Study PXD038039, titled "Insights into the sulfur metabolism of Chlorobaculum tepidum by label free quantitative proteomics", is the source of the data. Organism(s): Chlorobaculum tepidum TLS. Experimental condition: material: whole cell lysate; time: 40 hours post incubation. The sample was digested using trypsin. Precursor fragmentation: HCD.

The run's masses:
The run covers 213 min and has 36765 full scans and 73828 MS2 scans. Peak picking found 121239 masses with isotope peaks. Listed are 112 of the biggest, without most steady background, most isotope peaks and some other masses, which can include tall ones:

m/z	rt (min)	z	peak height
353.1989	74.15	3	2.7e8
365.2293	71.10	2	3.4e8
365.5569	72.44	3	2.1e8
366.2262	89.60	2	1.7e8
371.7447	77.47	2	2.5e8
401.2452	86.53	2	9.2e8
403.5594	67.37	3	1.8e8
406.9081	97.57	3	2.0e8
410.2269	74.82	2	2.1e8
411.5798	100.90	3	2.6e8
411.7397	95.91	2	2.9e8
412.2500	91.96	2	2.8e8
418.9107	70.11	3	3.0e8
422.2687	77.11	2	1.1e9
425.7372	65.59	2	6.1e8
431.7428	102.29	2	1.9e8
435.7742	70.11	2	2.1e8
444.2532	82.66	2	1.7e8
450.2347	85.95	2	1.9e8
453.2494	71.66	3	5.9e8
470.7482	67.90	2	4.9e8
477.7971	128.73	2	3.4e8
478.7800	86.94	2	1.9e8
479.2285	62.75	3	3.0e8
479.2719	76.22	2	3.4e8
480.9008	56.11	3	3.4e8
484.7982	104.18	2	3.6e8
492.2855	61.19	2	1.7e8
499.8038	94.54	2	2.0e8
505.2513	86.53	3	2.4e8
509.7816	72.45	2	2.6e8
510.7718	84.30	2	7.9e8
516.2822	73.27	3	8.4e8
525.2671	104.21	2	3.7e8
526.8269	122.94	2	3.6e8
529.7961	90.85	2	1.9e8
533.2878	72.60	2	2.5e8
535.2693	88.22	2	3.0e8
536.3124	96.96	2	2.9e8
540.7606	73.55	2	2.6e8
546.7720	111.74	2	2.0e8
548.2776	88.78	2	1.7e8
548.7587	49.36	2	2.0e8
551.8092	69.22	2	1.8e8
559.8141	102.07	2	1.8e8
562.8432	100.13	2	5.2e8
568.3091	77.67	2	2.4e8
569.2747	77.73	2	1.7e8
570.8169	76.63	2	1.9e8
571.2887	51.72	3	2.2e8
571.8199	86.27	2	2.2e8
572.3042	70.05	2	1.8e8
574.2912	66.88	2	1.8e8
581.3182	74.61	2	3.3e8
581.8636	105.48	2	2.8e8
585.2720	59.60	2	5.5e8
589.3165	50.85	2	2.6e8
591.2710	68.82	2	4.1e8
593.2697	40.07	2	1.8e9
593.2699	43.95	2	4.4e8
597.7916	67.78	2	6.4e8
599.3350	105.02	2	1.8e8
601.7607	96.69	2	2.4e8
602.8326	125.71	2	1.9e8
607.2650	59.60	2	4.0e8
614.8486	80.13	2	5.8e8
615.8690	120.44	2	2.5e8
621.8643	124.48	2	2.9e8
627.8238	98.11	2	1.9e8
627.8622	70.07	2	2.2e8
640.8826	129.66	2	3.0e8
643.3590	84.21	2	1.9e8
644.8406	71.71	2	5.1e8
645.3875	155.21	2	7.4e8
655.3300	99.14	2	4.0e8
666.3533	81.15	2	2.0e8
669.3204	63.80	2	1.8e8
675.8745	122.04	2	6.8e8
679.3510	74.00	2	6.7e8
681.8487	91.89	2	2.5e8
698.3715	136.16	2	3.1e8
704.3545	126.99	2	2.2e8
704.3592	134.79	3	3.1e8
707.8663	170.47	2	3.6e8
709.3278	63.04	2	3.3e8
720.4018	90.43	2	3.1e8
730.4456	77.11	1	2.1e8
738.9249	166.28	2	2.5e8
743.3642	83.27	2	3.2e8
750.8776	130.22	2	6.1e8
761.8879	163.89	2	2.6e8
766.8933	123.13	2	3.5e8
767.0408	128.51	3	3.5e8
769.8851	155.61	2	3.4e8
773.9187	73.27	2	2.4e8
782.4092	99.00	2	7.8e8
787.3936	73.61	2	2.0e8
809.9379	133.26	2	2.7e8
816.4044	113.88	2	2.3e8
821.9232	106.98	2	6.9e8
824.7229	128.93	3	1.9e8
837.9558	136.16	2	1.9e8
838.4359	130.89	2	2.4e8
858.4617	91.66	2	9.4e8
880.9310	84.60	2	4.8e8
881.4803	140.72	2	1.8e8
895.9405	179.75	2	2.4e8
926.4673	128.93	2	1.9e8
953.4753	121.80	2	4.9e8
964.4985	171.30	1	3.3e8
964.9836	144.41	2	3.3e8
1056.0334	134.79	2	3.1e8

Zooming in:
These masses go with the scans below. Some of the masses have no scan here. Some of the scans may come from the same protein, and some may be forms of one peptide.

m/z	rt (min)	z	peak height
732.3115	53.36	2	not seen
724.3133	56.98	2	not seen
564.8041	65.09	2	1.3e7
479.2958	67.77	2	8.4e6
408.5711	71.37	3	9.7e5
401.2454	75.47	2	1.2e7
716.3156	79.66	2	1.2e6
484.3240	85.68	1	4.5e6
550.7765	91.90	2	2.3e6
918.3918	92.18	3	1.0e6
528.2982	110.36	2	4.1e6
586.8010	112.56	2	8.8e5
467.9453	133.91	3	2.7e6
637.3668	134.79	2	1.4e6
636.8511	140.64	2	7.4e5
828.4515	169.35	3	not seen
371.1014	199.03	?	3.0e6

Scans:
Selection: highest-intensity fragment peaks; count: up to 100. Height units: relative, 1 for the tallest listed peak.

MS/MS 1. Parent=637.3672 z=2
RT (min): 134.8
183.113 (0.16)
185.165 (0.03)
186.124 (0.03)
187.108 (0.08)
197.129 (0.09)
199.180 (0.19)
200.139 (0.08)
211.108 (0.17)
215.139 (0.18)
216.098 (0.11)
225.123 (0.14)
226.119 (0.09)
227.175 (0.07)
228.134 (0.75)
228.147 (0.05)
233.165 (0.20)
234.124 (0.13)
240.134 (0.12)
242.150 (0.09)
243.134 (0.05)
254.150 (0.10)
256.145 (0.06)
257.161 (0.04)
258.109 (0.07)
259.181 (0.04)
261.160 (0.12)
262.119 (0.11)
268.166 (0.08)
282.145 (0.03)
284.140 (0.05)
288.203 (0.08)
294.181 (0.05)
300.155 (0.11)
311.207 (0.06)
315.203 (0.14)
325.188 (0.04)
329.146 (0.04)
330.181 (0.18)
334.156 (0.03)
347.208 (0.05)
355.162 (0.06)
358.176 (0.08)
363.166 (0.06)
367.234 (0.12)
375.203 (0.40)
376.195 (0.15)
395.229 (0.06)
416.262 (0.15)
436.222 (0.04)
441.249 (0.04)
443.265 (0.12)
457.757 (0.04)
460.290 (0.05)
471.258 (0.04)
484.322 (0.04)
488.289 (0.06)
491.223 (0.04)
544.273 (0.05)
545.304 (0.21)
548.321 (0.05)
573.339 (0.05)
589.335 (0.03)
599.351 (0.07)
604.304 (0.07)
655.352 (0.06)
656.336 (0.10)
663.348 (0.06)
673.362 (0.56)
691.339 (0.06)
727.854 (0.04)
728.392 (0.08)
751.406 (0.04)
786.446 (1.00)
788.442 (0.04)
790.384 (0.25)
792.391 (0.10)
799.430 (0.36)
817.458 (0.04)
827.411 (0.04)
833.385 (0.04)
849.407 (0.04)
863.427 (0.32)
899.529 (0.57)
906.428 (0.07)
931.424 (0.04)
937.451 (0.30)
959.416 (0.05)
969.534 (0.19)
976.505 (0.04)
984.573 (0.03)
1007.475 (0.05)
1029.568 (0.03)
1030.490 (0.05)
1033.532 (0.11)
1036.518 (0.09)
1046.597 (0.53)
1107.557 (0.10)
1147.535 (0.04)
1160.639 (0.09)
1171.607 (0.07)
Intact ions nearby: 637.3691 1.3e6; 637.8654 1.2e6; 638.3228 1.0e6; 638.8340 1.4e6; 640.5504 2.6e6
What each peak is: {"y2": 288.203, "y3": 416.262, "y4": 545.304, "y5": 673.362, "y6": 786.446, "y7": 899.529, "y8": 1046.597, "y9": 1160.639, "b2": 228.134, "b3": 375.203, "b4": 488.289, "y5-H2O": 655.352, "y5-NH3": 656.336, "y8-NH3": 1029.568, "b2-NH3": 211.108, "b3-NH3": 358.176, "b4-NH3": 471.258, "a2": 200.139, "a3": 347.208, "a4": 460.290, "int. LL-CO": 199.180, "int. LL": 227.175, "int. FL-CO": 233.165, "int. NF-CO": 234.124, "int. LQ": 242.150, "int. QE": 258.109, "int. FL": 261.160, "int. NF": 262.119}
Proposed peptide: LNFLLQEQLR
P(correct): 0.99
Another precursor seems to contribute: ELGIAEDILM[+15.9949]R, charge 2, m/z 638.33; its peaks: b2 243.134, b3 300.155, y4 548.321, y5 663.348, y6 792.391, y7 863.427, y9 1033.532

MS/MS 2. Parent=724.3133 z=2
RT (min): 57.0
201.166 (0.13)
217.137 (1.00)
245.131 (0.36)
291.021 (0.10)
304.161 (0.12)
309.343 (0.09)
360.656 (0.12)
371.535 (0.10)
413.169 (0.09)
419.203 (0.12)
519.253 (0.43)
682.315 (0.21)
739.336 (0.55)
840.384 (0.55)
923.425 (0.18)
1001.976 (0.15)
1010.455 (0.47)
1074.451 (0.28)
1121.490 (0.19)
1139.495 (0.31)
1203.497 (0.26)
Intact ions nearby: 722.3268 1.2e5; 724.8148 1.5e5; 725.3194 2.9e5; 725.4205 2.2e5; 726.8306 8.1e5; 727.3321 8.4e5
What each peak is: {"y2": 304.161, "y5": 519.253, "y6": 682.315, "y7": 739.336, "y8": 840.384, "y10": 1074.451, "y11": 1203.497, "b2": 245.131, "y9-CH4SO": 923.425, "y10-CH4SO": 1010.455, "y11-CH4SO": 1139.495, "a2": 217.137}
Proposed peptide: MLESM[+15.9949]TGYGSAER
P(correct): 0.99

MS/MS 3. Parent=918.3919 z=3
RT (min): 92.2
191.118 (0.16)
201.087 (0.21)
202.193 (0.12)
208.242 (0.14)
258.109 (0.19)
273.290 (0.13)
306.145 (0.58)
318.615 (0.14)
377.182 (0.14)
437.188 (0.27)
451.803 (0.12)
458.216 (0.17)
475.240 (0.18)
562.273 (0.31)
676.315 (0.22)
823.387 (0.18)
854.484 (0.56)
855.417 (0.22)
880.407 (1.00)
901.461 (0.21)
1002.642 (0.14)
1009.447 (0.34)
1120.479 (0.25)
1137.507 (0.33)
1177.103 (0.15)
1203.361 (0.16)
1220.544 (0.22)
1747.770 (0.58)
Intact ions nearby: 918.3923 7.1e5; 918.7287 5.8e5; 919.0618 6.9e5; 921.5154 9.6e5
What each peak is: {"y3": 475.240, "y4": 562.273, "y5": 676.315, "y6": 823.387, "y7": 880.407, "y8": 1009.447, "y9": 1137.507, "b3": 306.145, "b4": 377.182, "y3-NH3": 458.216, "y9-NH3": 1120.479, "y10-CH4SO": 1220.544, "y15-CH4SO": 1747.770, "int. AE": 201.087, "int. QE": 258.109}
Proposed peptide: TGFAEGAGNHPAETEM[+15.9949]QEGFNSWNR
P(correct): 0.90

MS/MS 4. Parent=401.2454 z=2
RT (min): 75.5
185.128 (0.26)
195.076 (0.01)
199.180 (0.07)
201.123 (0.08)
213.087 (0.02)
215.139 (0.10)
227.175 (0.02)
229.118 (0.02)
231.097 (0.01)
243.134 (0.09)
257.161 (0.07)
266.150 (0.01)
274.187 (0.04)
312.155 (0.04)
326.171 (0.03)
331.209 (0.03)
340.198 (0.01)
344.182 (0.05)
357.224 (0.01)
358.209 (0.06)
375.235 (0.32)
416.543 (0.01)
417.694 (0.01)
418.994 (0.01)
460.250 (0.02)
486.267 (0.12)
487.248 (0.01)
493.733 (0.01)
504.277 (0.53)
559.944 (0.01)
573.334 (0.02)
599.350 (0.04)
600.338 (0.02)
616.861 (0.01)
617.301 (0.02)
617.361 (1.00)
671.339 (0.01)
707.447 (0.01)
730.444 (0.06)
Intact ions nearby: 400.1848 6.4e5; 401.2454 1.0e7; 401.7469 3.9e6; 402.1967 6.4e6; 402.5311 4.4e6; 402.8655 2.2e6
What each peak is: {"y2": 274.187, "y3": 375.235, "y4": 504.277, "y5": 617.361, "y6": 730.444, "b2": 185.128, "y2-NH3": 257.161, "y3-H2O": 357.224, "y3-NH3": 358.209, "y4-H2O": 486.267, "y4-NH3": 487.248, "y5-H2O": 599.350, "y5-NH3": 600.338, "int. LL-CO": 199.180, "int. TV": 201.123, "int. ET-H2O": 213.087, "int. LE-CO": 215.139, "int. LL": 227.175, "int. ET": 231.097, "int. LE": 243.134, "int. LET-H2O": 326.171, "int. LET": 344.182}
Proposed peptide: ALLETVR
P(correct): 0.99

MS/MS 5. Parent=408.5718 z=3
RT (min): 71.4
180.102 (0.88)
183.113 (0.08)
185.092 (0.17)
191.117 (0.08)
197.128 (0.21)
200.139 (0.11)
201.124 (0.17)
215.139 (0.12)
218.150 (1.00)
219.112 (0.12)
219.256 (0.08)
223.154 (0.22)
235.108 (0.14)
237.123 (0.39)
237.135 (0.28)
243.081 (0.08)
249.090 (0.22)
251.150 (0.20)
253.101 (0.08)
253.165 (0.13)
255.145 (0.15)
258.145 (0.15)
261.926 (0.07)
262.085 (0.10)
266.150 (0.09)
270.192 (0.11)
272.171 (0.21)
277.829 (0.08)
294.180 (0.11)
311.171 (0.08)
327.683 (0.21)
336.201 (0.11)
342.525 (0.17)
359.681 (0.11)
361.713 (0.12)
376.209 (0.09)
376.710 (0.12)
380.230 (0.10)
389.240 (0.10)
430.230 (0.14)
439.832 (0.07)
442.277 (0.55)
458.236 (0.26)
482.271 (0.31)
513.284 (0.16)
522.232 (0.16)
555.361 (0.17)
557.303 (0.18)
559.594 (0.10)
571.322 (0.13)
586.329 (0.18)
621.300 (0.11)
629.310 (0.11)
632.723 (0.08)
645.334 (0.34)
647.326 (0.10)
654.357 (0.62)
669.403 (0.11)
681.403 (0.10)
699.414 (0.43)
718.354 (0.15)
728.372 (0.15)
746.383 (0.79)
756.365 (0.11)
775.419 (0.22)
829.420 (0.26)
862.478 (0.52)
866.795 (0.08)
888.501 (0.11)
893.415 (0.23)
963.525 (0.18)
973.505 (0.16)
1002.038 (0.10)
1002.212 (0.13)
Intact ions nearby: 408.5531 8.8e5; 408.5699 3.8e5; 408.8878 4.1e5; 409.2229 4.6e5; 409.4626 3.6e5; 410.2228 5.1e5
What each peak is: {"y3": 389.240, "y5": 647.326, "y6": 775.419, "y7": 888.501, "y8++": 513.284, "y8+++": 342.525, "b3": 336.201, "y2-H2O": 258.145, "y5-H2O": 629.310}
Proposed peptide: VVHIKEELEK
P(correct): 0.90
Another precursor seems to contribute: IM[+15.9949]TYLRPDAK, charge 3, m/z 408.55; its peaks: y2 218.150, y4 430.230, y5 586.329, y6 699.414, y7 862.478, y8 963.525

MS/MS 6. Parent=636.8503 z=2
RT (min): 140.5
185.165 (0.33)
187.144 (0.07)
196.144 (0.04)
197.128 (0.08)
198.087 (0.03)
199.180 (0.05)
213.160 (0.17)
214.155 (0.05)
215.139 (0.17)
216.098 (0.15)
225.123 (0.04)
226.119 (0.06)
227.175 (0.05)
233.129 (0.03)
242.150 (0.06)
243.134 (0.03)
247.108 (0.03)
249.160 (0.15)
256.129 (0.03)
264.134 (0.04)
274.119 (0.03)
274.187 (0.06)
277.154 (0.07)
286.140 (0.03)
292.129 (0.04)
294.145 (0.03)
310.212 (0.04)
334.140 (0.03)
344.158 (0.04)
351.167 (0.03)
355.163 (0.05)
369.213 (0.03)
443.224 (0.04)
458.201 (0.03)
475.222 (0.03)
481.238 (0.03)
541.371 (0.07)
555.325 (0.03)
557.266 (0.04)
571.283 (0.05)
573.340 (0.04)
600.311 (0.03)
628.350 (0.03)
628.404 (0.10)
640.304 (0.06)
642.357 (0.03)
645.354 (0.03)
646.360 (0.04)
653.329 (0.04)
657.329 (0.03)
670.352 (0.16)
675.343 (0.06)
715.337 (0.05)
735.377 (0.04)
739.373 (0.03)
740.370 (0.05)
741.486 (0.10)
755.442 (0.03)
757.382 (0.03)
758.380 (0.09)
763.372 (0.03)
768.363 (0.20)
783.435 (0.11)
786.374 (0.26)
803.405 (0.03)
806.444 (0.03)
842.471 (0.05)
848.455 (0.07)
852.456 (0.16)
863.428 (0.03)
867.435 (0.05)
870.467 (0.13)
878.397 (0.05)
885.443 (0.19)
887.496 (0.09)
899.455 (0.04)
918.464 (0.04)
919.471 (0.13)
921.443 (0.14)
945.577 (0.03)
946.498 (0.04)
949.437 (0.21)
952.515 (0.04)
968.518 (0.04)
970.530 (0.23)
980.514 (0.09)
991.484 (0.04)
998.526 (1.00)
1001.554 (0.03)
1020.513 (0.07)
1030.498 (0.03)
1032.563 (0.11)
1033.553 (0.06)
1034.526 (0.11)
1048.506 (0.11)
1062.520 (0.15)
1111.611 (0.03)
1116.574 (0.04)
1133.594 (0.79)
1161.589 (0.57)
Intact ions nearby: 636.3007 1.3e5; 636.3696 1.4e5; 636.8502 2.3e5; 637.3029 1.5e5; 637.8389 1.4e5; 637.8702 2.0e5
What each peak is: {"y2": 274.187, "y5": 645.354, "y7": 918.464, "b2": 242.150, "b5": 628.350, "b6": 757.382, "b7": 870.467, "b2-NH3": 225.123, "b6-H2O": 739.373, "b6-NH3": 740.370, "b7-H2O": 852.456, "a2": 214.155, "a7": 842.471}
Proposed peptide: QLLSWELEVR
P(correct): 0.90

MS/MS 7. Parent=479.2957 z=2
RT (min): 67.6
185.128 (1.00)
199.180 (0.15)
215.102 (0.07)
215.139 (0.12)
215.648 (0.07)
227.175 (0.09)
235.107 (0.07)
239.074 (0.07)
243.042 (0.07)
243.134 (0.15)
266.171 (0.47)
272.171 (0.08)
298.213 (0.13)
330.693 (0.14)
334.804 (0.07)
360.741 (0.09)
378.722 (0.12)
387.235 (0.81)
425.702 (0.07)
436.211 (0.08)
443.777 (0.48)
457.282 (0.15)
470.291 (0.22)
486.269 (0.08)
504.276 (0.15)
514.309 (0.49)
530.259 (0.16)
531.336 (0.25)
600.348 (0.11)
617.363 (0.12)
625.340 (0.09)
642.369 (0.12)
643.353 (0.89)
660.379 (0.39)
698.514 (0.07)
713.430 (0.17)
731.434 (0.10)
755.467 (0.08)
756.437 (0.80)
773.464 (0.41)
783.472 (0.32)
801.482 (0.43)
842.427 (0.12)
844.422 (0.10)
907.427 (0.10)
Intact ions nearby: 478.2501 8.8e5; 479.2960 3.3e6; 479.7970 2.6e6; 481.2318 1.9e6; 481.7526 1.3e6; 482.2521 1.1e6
Relative to scan 4, the neutral mass is about 156.10 Da heavier. The peaks in common include scan 4's b2. Shifted by that mass: scan 4's y3 to 531.336 (y4 here), y4 to 660.379 (y5 here), y5 to 773.464 (y6 here).
What each peak is: {"y4": 531.336, "y4++": 266.171, "y5": 660.379, "y5++": 330.693, "y6": 773.464, "y6++": 387.235, "y7++": 443.777, "b2": 185.128, "b3": 298.213, "b7": 783.472, "y4-NH3": 514.309, "y5-H2O": 642.369, "y5-NH3": 643.353, "y6-NH3": 756.437, "y6-NH3++": 378.722, "precursor-H2O++": 470.291, "int. LL-CO": 199.180, "int. LE-CO": 215.139, "int. LL": 227.175, "int. LE": 243.134, "int. ETVR": 486.269}
Proposed peptide: ALLETVRR
P(correct): 0.99

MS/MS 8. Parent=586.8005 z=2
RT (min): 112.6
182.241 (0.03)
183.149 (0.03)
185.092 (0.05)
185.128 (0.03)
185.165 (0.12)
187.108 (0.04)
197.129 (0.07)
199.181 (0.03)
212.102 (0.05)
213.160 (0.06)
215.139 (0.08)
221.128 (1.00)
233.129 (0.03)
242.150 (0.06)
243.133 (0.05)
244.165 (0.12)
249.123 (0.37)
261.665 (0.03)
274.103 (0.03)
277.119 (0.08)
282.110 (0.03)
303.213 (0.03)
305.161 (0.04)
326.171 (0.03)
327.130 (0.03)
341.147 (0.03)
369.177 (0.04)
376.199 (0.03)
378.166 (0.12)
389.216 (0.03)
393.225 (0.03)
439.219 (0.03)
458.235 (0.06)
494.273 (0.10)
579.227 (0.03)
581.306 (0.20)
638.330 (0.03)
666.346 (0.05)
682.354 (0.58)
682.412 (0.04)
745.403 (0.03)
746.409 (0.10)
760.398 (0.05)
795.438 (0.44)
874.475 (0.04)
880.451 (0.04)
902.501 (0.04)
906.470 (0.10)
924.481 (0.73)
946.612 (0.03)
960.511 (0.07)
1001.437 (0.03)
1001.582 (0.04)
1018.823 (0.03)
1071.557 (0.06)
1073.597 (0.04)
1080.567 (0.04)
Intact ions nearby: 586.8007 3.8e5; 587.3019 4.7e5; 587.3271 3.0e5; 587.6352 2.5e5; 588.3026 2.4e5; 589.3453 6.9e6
What each peak is: {"y3": 393.225, "y4": 494.273, "y5": 581.306, "y6": 682.354, "y7": 795.438, "y8": 924.481, "y9": 1071.557, "b2": 249.123, "b3": 378.166, "y2-NH3": 305.161, "y3-NH3": 376.199, "y7-H2O++": 389.216, "y8-H2O": 906.470, "a2": 221.128, "int. LT-H2O": 197.129, "int. LT": 215.139, "int. EL": 243.133, "int. FE": 277.119}
Proposed peptide: TFELTSTAFR
P(correct): 0.99

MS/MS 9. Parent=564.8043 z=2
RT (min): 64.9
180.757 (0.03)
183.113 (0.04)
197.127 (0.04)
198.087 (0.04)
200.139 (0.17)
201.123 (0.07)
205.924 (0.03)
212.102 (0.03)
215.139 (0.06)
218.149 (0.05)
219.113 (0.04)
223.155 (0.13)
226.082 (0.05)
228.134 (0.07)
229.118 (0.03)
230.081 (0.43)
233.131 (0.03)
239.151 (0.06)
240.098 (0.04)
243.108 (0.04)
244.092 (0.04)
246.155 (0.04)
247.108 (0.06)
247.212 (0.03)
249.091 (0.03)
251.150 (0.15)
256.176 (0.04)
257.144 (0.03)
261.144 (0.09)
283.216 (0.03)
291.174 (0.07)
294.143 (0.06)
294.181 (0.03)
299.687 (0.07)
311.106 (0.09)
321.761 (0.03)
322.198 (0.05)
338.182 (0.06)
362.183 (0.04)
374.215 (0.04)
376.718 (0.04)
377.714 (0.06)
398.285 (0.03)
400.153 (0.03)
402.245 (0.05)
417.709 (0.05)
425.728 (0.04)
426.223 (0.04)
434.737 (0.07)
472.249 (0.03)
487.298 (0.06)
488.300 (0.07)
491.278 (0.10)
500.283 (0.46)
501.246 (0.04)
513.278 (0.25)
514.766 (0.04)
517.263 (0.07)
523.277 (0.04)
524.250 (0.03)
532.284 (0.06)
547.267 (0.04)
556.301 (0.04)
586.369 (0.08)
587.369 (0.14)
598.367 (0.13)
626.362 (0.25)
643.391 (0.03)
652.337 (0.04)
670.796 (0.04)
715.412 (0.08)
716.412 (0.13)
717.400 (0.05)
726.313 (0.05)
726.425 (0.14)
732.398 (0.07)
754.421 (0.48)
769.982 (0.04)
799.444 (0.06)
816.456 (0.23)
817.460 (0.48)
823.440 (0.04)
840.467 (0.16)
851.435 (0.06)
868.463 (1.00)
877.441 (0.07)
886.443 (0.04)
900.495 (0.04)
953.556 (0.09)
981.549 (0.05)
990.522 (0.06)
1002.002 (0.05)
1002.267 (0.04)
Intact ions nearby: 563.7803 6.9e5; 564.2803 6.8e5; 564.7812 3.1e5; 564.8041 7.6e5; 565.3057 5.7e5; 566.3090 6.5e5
What each peak is: {"y2": 261.144, "b2": 256.176, "b4": 513.278, "b4++": 257.144, "b5": 626.362, "b6": 754.421, "b6++": 377.714, "b7": 868.463, "b7++": 434.737, "b8": 981.549, "b8++": 491.278, "b2-NH3": 239.151, "b7-NH3": 851.435, "b7-H2O++": 425.728, "b7-NH3++": 426.223, "a5": 598.367, "a6": 726.425, "a7": 840.467, "a8": 953.556}
Proposed peptide: VREQLQNIE
P(correct): 0.99
Another precursor seems to contribute: YM[+15.9949]TEVLQAR, charge 2, m/z 563.78; its peaks: y2 246.155, b2 311.106, y3 374.215, y4 487.298, y5 586.369, y6 715.412, y7 816.456

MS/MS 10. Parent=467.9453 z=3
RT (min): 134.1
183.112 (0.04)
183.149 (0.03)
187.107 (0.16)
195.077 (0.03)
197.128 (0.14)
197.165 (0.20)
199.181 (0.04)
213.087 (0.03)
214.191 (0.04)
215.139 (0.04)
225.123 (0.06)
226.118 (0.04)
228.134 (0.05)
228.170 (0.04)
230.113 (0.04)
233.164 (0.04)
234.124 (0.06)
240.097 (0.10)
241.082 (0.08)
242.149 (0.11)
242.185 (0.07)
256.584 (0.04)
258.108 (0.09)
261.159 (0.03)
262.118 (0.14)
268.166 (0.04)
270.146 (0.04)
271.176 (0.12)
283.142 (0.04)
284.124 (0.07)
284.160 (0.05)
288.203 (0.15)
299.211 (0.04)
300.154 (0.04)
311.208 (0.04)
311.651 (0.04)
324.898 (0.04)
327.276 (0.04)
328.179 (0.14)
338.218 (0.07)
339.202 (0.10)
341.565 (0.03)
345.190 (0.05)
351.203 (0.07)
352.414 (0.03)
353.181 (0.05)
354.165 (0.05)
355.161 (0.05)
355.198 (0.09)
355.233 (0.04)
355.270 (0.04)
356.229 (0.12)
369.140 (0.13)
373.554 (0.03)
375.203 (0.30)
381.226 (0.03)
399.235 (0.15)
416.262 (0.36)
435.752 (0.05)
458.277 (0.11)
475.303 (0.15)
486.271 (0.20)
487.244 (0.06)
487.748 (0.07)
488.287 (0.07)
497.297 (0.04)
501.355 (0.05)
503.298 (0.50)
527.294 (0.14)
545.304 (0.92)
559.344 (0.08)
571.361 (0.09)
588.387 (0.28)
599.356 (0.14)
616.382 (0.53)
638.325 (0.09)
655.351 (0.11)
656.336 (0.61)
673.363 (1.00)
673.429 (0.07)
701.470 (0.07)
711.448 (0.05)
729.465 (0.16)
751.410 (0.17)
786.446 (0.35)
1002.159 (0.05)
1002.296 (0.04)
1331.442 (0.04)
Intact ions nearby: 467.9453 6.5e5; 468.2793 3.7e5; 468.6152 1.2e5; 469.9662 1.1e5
Against scan 1, this peptide measures about 128.09 Da heavier. The peaks in common include scan 1's y2, y3, y4, y5 and y6. Moved by the same mass: that scan's b2 to 356.229 (b3 here), b3 to 503.298 (b4 here), b4 to 616.382 (b5 here).
What each peak is: {"y2": 288.203, "y3": 416.262, "y4": 545.304, "y5": 673.363, "y6": 786.446, "b2": 242.185, "b3": 356.229, "b4": 503.298, "b5": 616.382, "b6": 729.465, "y2-NH3": 271.176, "y3-NH3": 399.235, "y4-H2O": 527.294, "y5-H2O": 655.351, "y5-NH3": 656.336, "y5-H2O++": 328.179, "b3-H2O": 338.218, "b3-NH3": 339.202, "b4-NH3": 486.271, "b5-NH3": 599.356, "b6-H2O": 711.448, "a2": 214.191, "a4": 475.303, "a5": 588.387, "a6": 701.470, "int. LN": 228.134, "int. QE-CO": 230.113, "int. FL-CO": 233.164, "int. NF-CO": 234.124, "int. QE-H2O": 240.097, "int. LQ": 242.149, "int. QE": 258.108, "int. FL": 261.159, "int. NF": 262.118, "int. LLQ": 355.233, "int. LNF": 375.203, "int. LNFL": 488.287}
Proposed peptide: KLNFLLQEQLR
P(correct): 0.99

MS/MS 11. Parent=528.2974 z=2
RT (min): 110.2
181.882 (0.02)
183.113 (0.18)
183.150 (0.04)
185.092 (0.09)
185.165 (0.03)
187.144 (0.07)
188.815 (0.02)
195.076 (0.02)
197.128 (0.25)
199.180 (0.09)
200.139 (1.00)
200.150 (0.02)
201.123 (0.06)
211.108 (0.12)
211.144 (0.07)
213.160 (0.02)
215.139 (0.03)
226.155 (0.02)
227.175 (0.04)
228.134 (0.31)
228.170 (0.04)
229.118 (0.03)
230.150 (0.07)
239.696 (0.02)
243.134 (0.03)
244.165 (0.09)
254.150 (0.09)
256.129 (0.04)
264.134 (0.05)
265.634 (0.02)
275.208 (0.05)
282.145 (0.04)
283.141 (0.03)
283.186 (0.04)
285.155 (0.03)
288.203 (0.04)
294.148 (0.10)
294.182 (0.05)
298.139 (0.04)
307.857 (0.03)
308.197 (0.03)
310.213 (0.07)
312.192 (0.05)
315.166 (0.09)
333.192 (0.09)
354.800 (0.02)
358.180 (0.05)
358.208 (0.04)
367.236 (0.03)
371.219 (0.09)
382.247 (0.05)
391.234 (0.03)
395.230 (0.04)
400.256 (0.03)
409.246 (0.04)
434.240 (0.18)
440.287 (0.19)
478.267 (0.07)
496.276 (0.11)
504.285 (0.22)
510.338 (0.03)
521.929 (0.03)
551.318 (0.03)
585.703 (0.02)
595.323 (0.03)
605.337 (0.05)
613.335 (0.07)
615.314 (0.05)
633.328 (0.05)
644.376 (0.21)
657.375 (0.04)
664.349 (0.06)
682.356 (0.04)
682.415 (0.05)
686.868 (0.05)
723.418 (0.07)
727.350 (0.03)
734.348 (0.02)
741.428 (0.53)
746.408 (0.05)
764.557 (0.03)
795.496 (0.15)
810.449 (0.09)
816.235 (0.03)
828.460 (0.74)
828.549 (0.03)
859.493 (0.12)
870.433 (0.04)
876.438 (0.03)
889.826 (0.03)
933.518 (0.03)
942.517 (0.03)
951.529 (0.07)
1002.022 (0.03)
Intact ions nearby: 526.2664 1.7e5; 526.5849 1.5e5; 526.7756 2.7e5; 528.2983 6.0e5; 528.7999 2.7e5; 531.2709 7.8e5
What each peak is: {"y2": 333.192, "y3": 434.240, "y5": 644.376, "y6": 741.428, "y6++": 371.219, "y7": 828.460, "b2": 228.134, "b3": 315.166, "y7-H2O": 810.449, "b2-NH3": 211.108, "b3-NH3": 298.139, "a2": 200.139, "int. IS-H2O": 183.113, "int. PL-CO": 183.150, "int. SP": 185.092, "int. LT-CO": 187.144, "int. LT-H2O": 197.128, "int. IS": 201.123, "int. PL": 211.144, "int. LT": 215.139, "int. SPP-H2O": 264.134, "int. SPP": 282.145, "int. PLT-H2O": 294.182, "int. PPL": 308.197, "int. PLT": 312.192, "int. ISPP": 395.230, "int. PPLT": 409.246, "int. PPLTW": 595.323}
Proposed peptide: NISPPLTWK
P(correct): 0.99

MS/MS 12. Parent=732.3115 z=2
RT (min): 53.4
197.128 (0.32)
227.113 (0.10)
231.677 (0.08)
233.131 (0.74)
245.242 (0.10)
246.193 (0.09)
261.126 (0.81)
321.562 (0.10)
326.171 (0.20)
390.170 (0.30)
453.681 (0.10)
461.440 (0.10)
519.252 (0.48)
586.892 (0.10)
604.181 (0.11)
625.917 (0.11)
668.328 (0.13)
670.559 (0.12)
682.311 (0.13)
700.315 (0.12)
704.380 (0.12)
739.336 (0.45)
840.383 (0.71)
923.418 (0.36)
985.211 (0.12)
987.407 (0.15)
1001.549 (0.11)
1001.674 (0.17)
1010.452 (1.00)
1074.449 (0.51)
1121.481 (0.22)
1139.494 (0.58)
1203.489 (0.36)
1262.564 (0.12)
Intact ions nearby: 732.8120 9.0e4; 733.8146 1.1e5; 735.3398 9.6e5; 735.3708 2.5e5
Against scan 2, this peptide measures about 16.00 Da heavier. The peaks in common include that scan's y5, y6, y7, y8, y10 and y11. Shifted by that mass: that scan's b2 to 261.126.
What each peak is: {"y5": 519.252, "y6": 682.311, "y7": 739.336, "y8": 840.383, "y10": 1074.449, "y11": 1203.489, "b2": 261.126, "b3": 390.170, "y9-CH4SO": 923.418, "y10-CH4SO": 1010.452, "y11-CH4SO": 1139.494, "b2-CH4SO": 197.128, "b3-CH4SO": 326.171, "a2": 233.131, "precursor-CH4SO++": 700.315}
Proposed peptide: M[+15.9949]LESM[+15.9949]TGYGSAER
P(correct): 0.99

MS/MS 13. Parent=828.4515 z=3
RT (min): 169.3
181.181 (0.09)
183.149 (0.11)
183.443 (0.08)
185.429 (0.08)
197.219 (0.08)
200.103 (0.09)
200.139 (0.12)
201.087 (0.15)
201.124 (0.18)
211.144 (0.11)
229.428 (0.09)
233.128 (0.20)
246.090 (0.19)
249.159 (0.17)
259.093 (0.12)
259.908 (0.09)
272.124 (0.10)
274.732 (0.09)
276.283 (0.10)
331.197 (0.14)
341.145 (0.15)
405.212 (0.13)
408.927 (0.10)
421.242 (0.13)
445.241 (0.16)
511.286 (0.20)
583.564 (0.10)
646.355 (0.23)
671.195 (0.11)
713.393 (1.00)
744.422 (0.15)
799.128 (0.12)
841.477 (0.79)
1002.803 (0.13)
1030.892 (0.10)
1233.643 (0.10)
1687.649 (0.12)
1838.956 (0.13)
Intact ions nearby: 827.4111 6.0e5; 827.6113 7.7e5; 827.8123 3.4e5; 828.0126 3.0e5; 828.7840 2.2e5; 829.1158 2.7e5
What each peak is: {"y3": 331.197, "y4": 445.241, "y7": 744.422, "y8": 841.477, "y8++": 421.242, "b2": 201.124, "b6": 646.355, "int. AEA": 272.124, "int. SAFV": 405.212, "int. PVTVN": 511.286}
Proposed peptide: ISAFVQLQLEEAEALPVTVNPSK
P(correct): 0.90

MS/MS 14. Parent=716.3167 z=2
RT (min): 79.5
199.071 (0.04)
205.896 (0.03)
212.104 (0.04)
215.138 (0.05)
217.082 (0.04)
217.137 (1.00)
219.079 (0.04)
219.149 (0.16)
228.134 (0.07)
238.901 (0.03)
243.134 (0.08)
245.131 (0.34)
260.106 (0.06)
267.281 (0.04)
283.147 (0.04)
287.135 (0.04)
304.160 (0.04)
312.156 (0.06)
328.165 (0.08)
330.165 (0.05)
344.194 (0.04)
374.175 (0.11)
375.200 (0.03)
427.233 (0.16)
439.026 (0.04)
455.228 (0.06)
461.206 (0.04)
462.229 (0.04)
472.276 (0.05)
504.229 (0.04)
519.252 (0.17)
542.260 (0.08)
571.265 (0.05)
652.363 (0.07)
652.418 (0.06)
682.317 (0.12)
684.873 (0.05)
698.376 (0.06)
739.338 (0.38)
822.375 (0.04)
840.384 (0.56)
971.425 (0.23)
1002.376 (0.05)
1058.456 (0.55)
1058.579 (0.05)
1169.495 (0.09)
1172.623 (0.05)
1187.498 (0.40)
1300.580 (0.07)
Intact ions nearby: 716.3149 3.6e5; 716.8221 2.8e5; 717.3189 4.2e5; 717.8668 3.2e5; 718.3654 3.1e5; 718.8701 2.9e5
Compared with scan 2, this peptide measures about 15.99 Da lighter. The peaks in common include scan 2's b2, y2, y5, y6, y7 and y8. Moved by the same mass: that scan's y10 to 1058.456, y11 to 1187.498.
What each peak is: {"y2": 304.160, "y3": 375.200, "y4": 462.229, "y5": 519.252, "y6": 682.317, "y7": 739.338, "y8": 840.384, "y9": 971.425, "y10": 1058.456, "y11": 1187.498, "y12": 1300.580, "b2": 245.131, "b3": 374.175, "b4": 461.206, "y2-NH3": 287.135, "y8-H2O": 822.375, "y11-H2O": 1169.495, "a2": 217.137, "int. ES-H2O": 199.071, "int. LE-CO": 215.138, "int. ES": 217.082, "int. SM": 219.079, "int. LE": 243.134, "int. LES-H2O": 312.156, "int. LES": 330.165}
Proposed peptide: MLESMTGYGSAER
P(correct): 0.99

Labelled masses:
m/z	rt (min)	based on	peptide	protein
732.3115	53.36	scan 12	M[+15.9949]LESM[+15.9949]TGYGSAER	YicC family protein (Q8KFS6)
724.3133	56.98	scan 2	MLESM[+15.9949]TGYGSAER	YicC family protein (Q8KFS6)
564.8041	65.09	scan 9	VREQLQNIE	YicC family protein (Q8KFS6)
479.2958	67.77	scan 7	ALLETVRR	YicC family protein (Q8KFS6)
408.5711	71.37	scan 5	VVHIKEELEK	YicC family protein (Q8KFS6)
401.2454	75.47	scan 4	ALLETVR	YicC family protein (Q8KFS6)
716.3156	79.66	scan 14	MLESMTGYGSAER	YicC family protein (Q8KFS6)
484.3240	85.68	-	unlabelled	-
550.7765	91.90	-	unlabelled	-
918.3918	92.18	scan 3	TGFAEGAGNHPAETEM[+15.9949]QEGFNSWNR	YbhB/YbcL family Raf kinase inhibitor-like protein (Q8KET2)
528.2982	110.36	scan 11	NISPPLTWK	YbhB/YbcL family Raf kinase inhibitor-like protein (Q8KET2)
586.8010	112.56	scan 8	TFELTSTAFR	YbhB/YbcL family Raf kinase inhibitor-like protein (Q8KET2)
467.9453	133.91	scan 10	KLNFLLQEQLR	YicC family protein (Q8KFS6)
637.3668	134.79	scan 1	LNFLLQEQLR	YicC family protein (Q8KFS6)
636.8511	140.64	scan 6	QLLSWELEVR	YicC family protein (Q8KFS6)
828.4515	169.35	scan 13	ISAFVQLQLEEAEALPVTVNPSK	YicC family protein (Q8KFS6)
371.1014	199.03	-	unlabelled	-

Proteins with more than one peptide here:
- Scans 1, 2, 4, 5, 6, 7, 9, 10, 12, 13 and 14: 9 peptides of YicC family protein (CT0246, Q8KFS6). These scans cover residues 1-13, 41-50, 62-84, 90-97, 249-259 and 277-295 of its 295 residues.
- Scans 3, 8 and 11: 3 peptides of YbhB/YbcL family Raf kinase inhibitor-like protein (CT0600, Q8KET2). These scans cover residues 34-43, 58-66 and 107-131 of its 191 residues.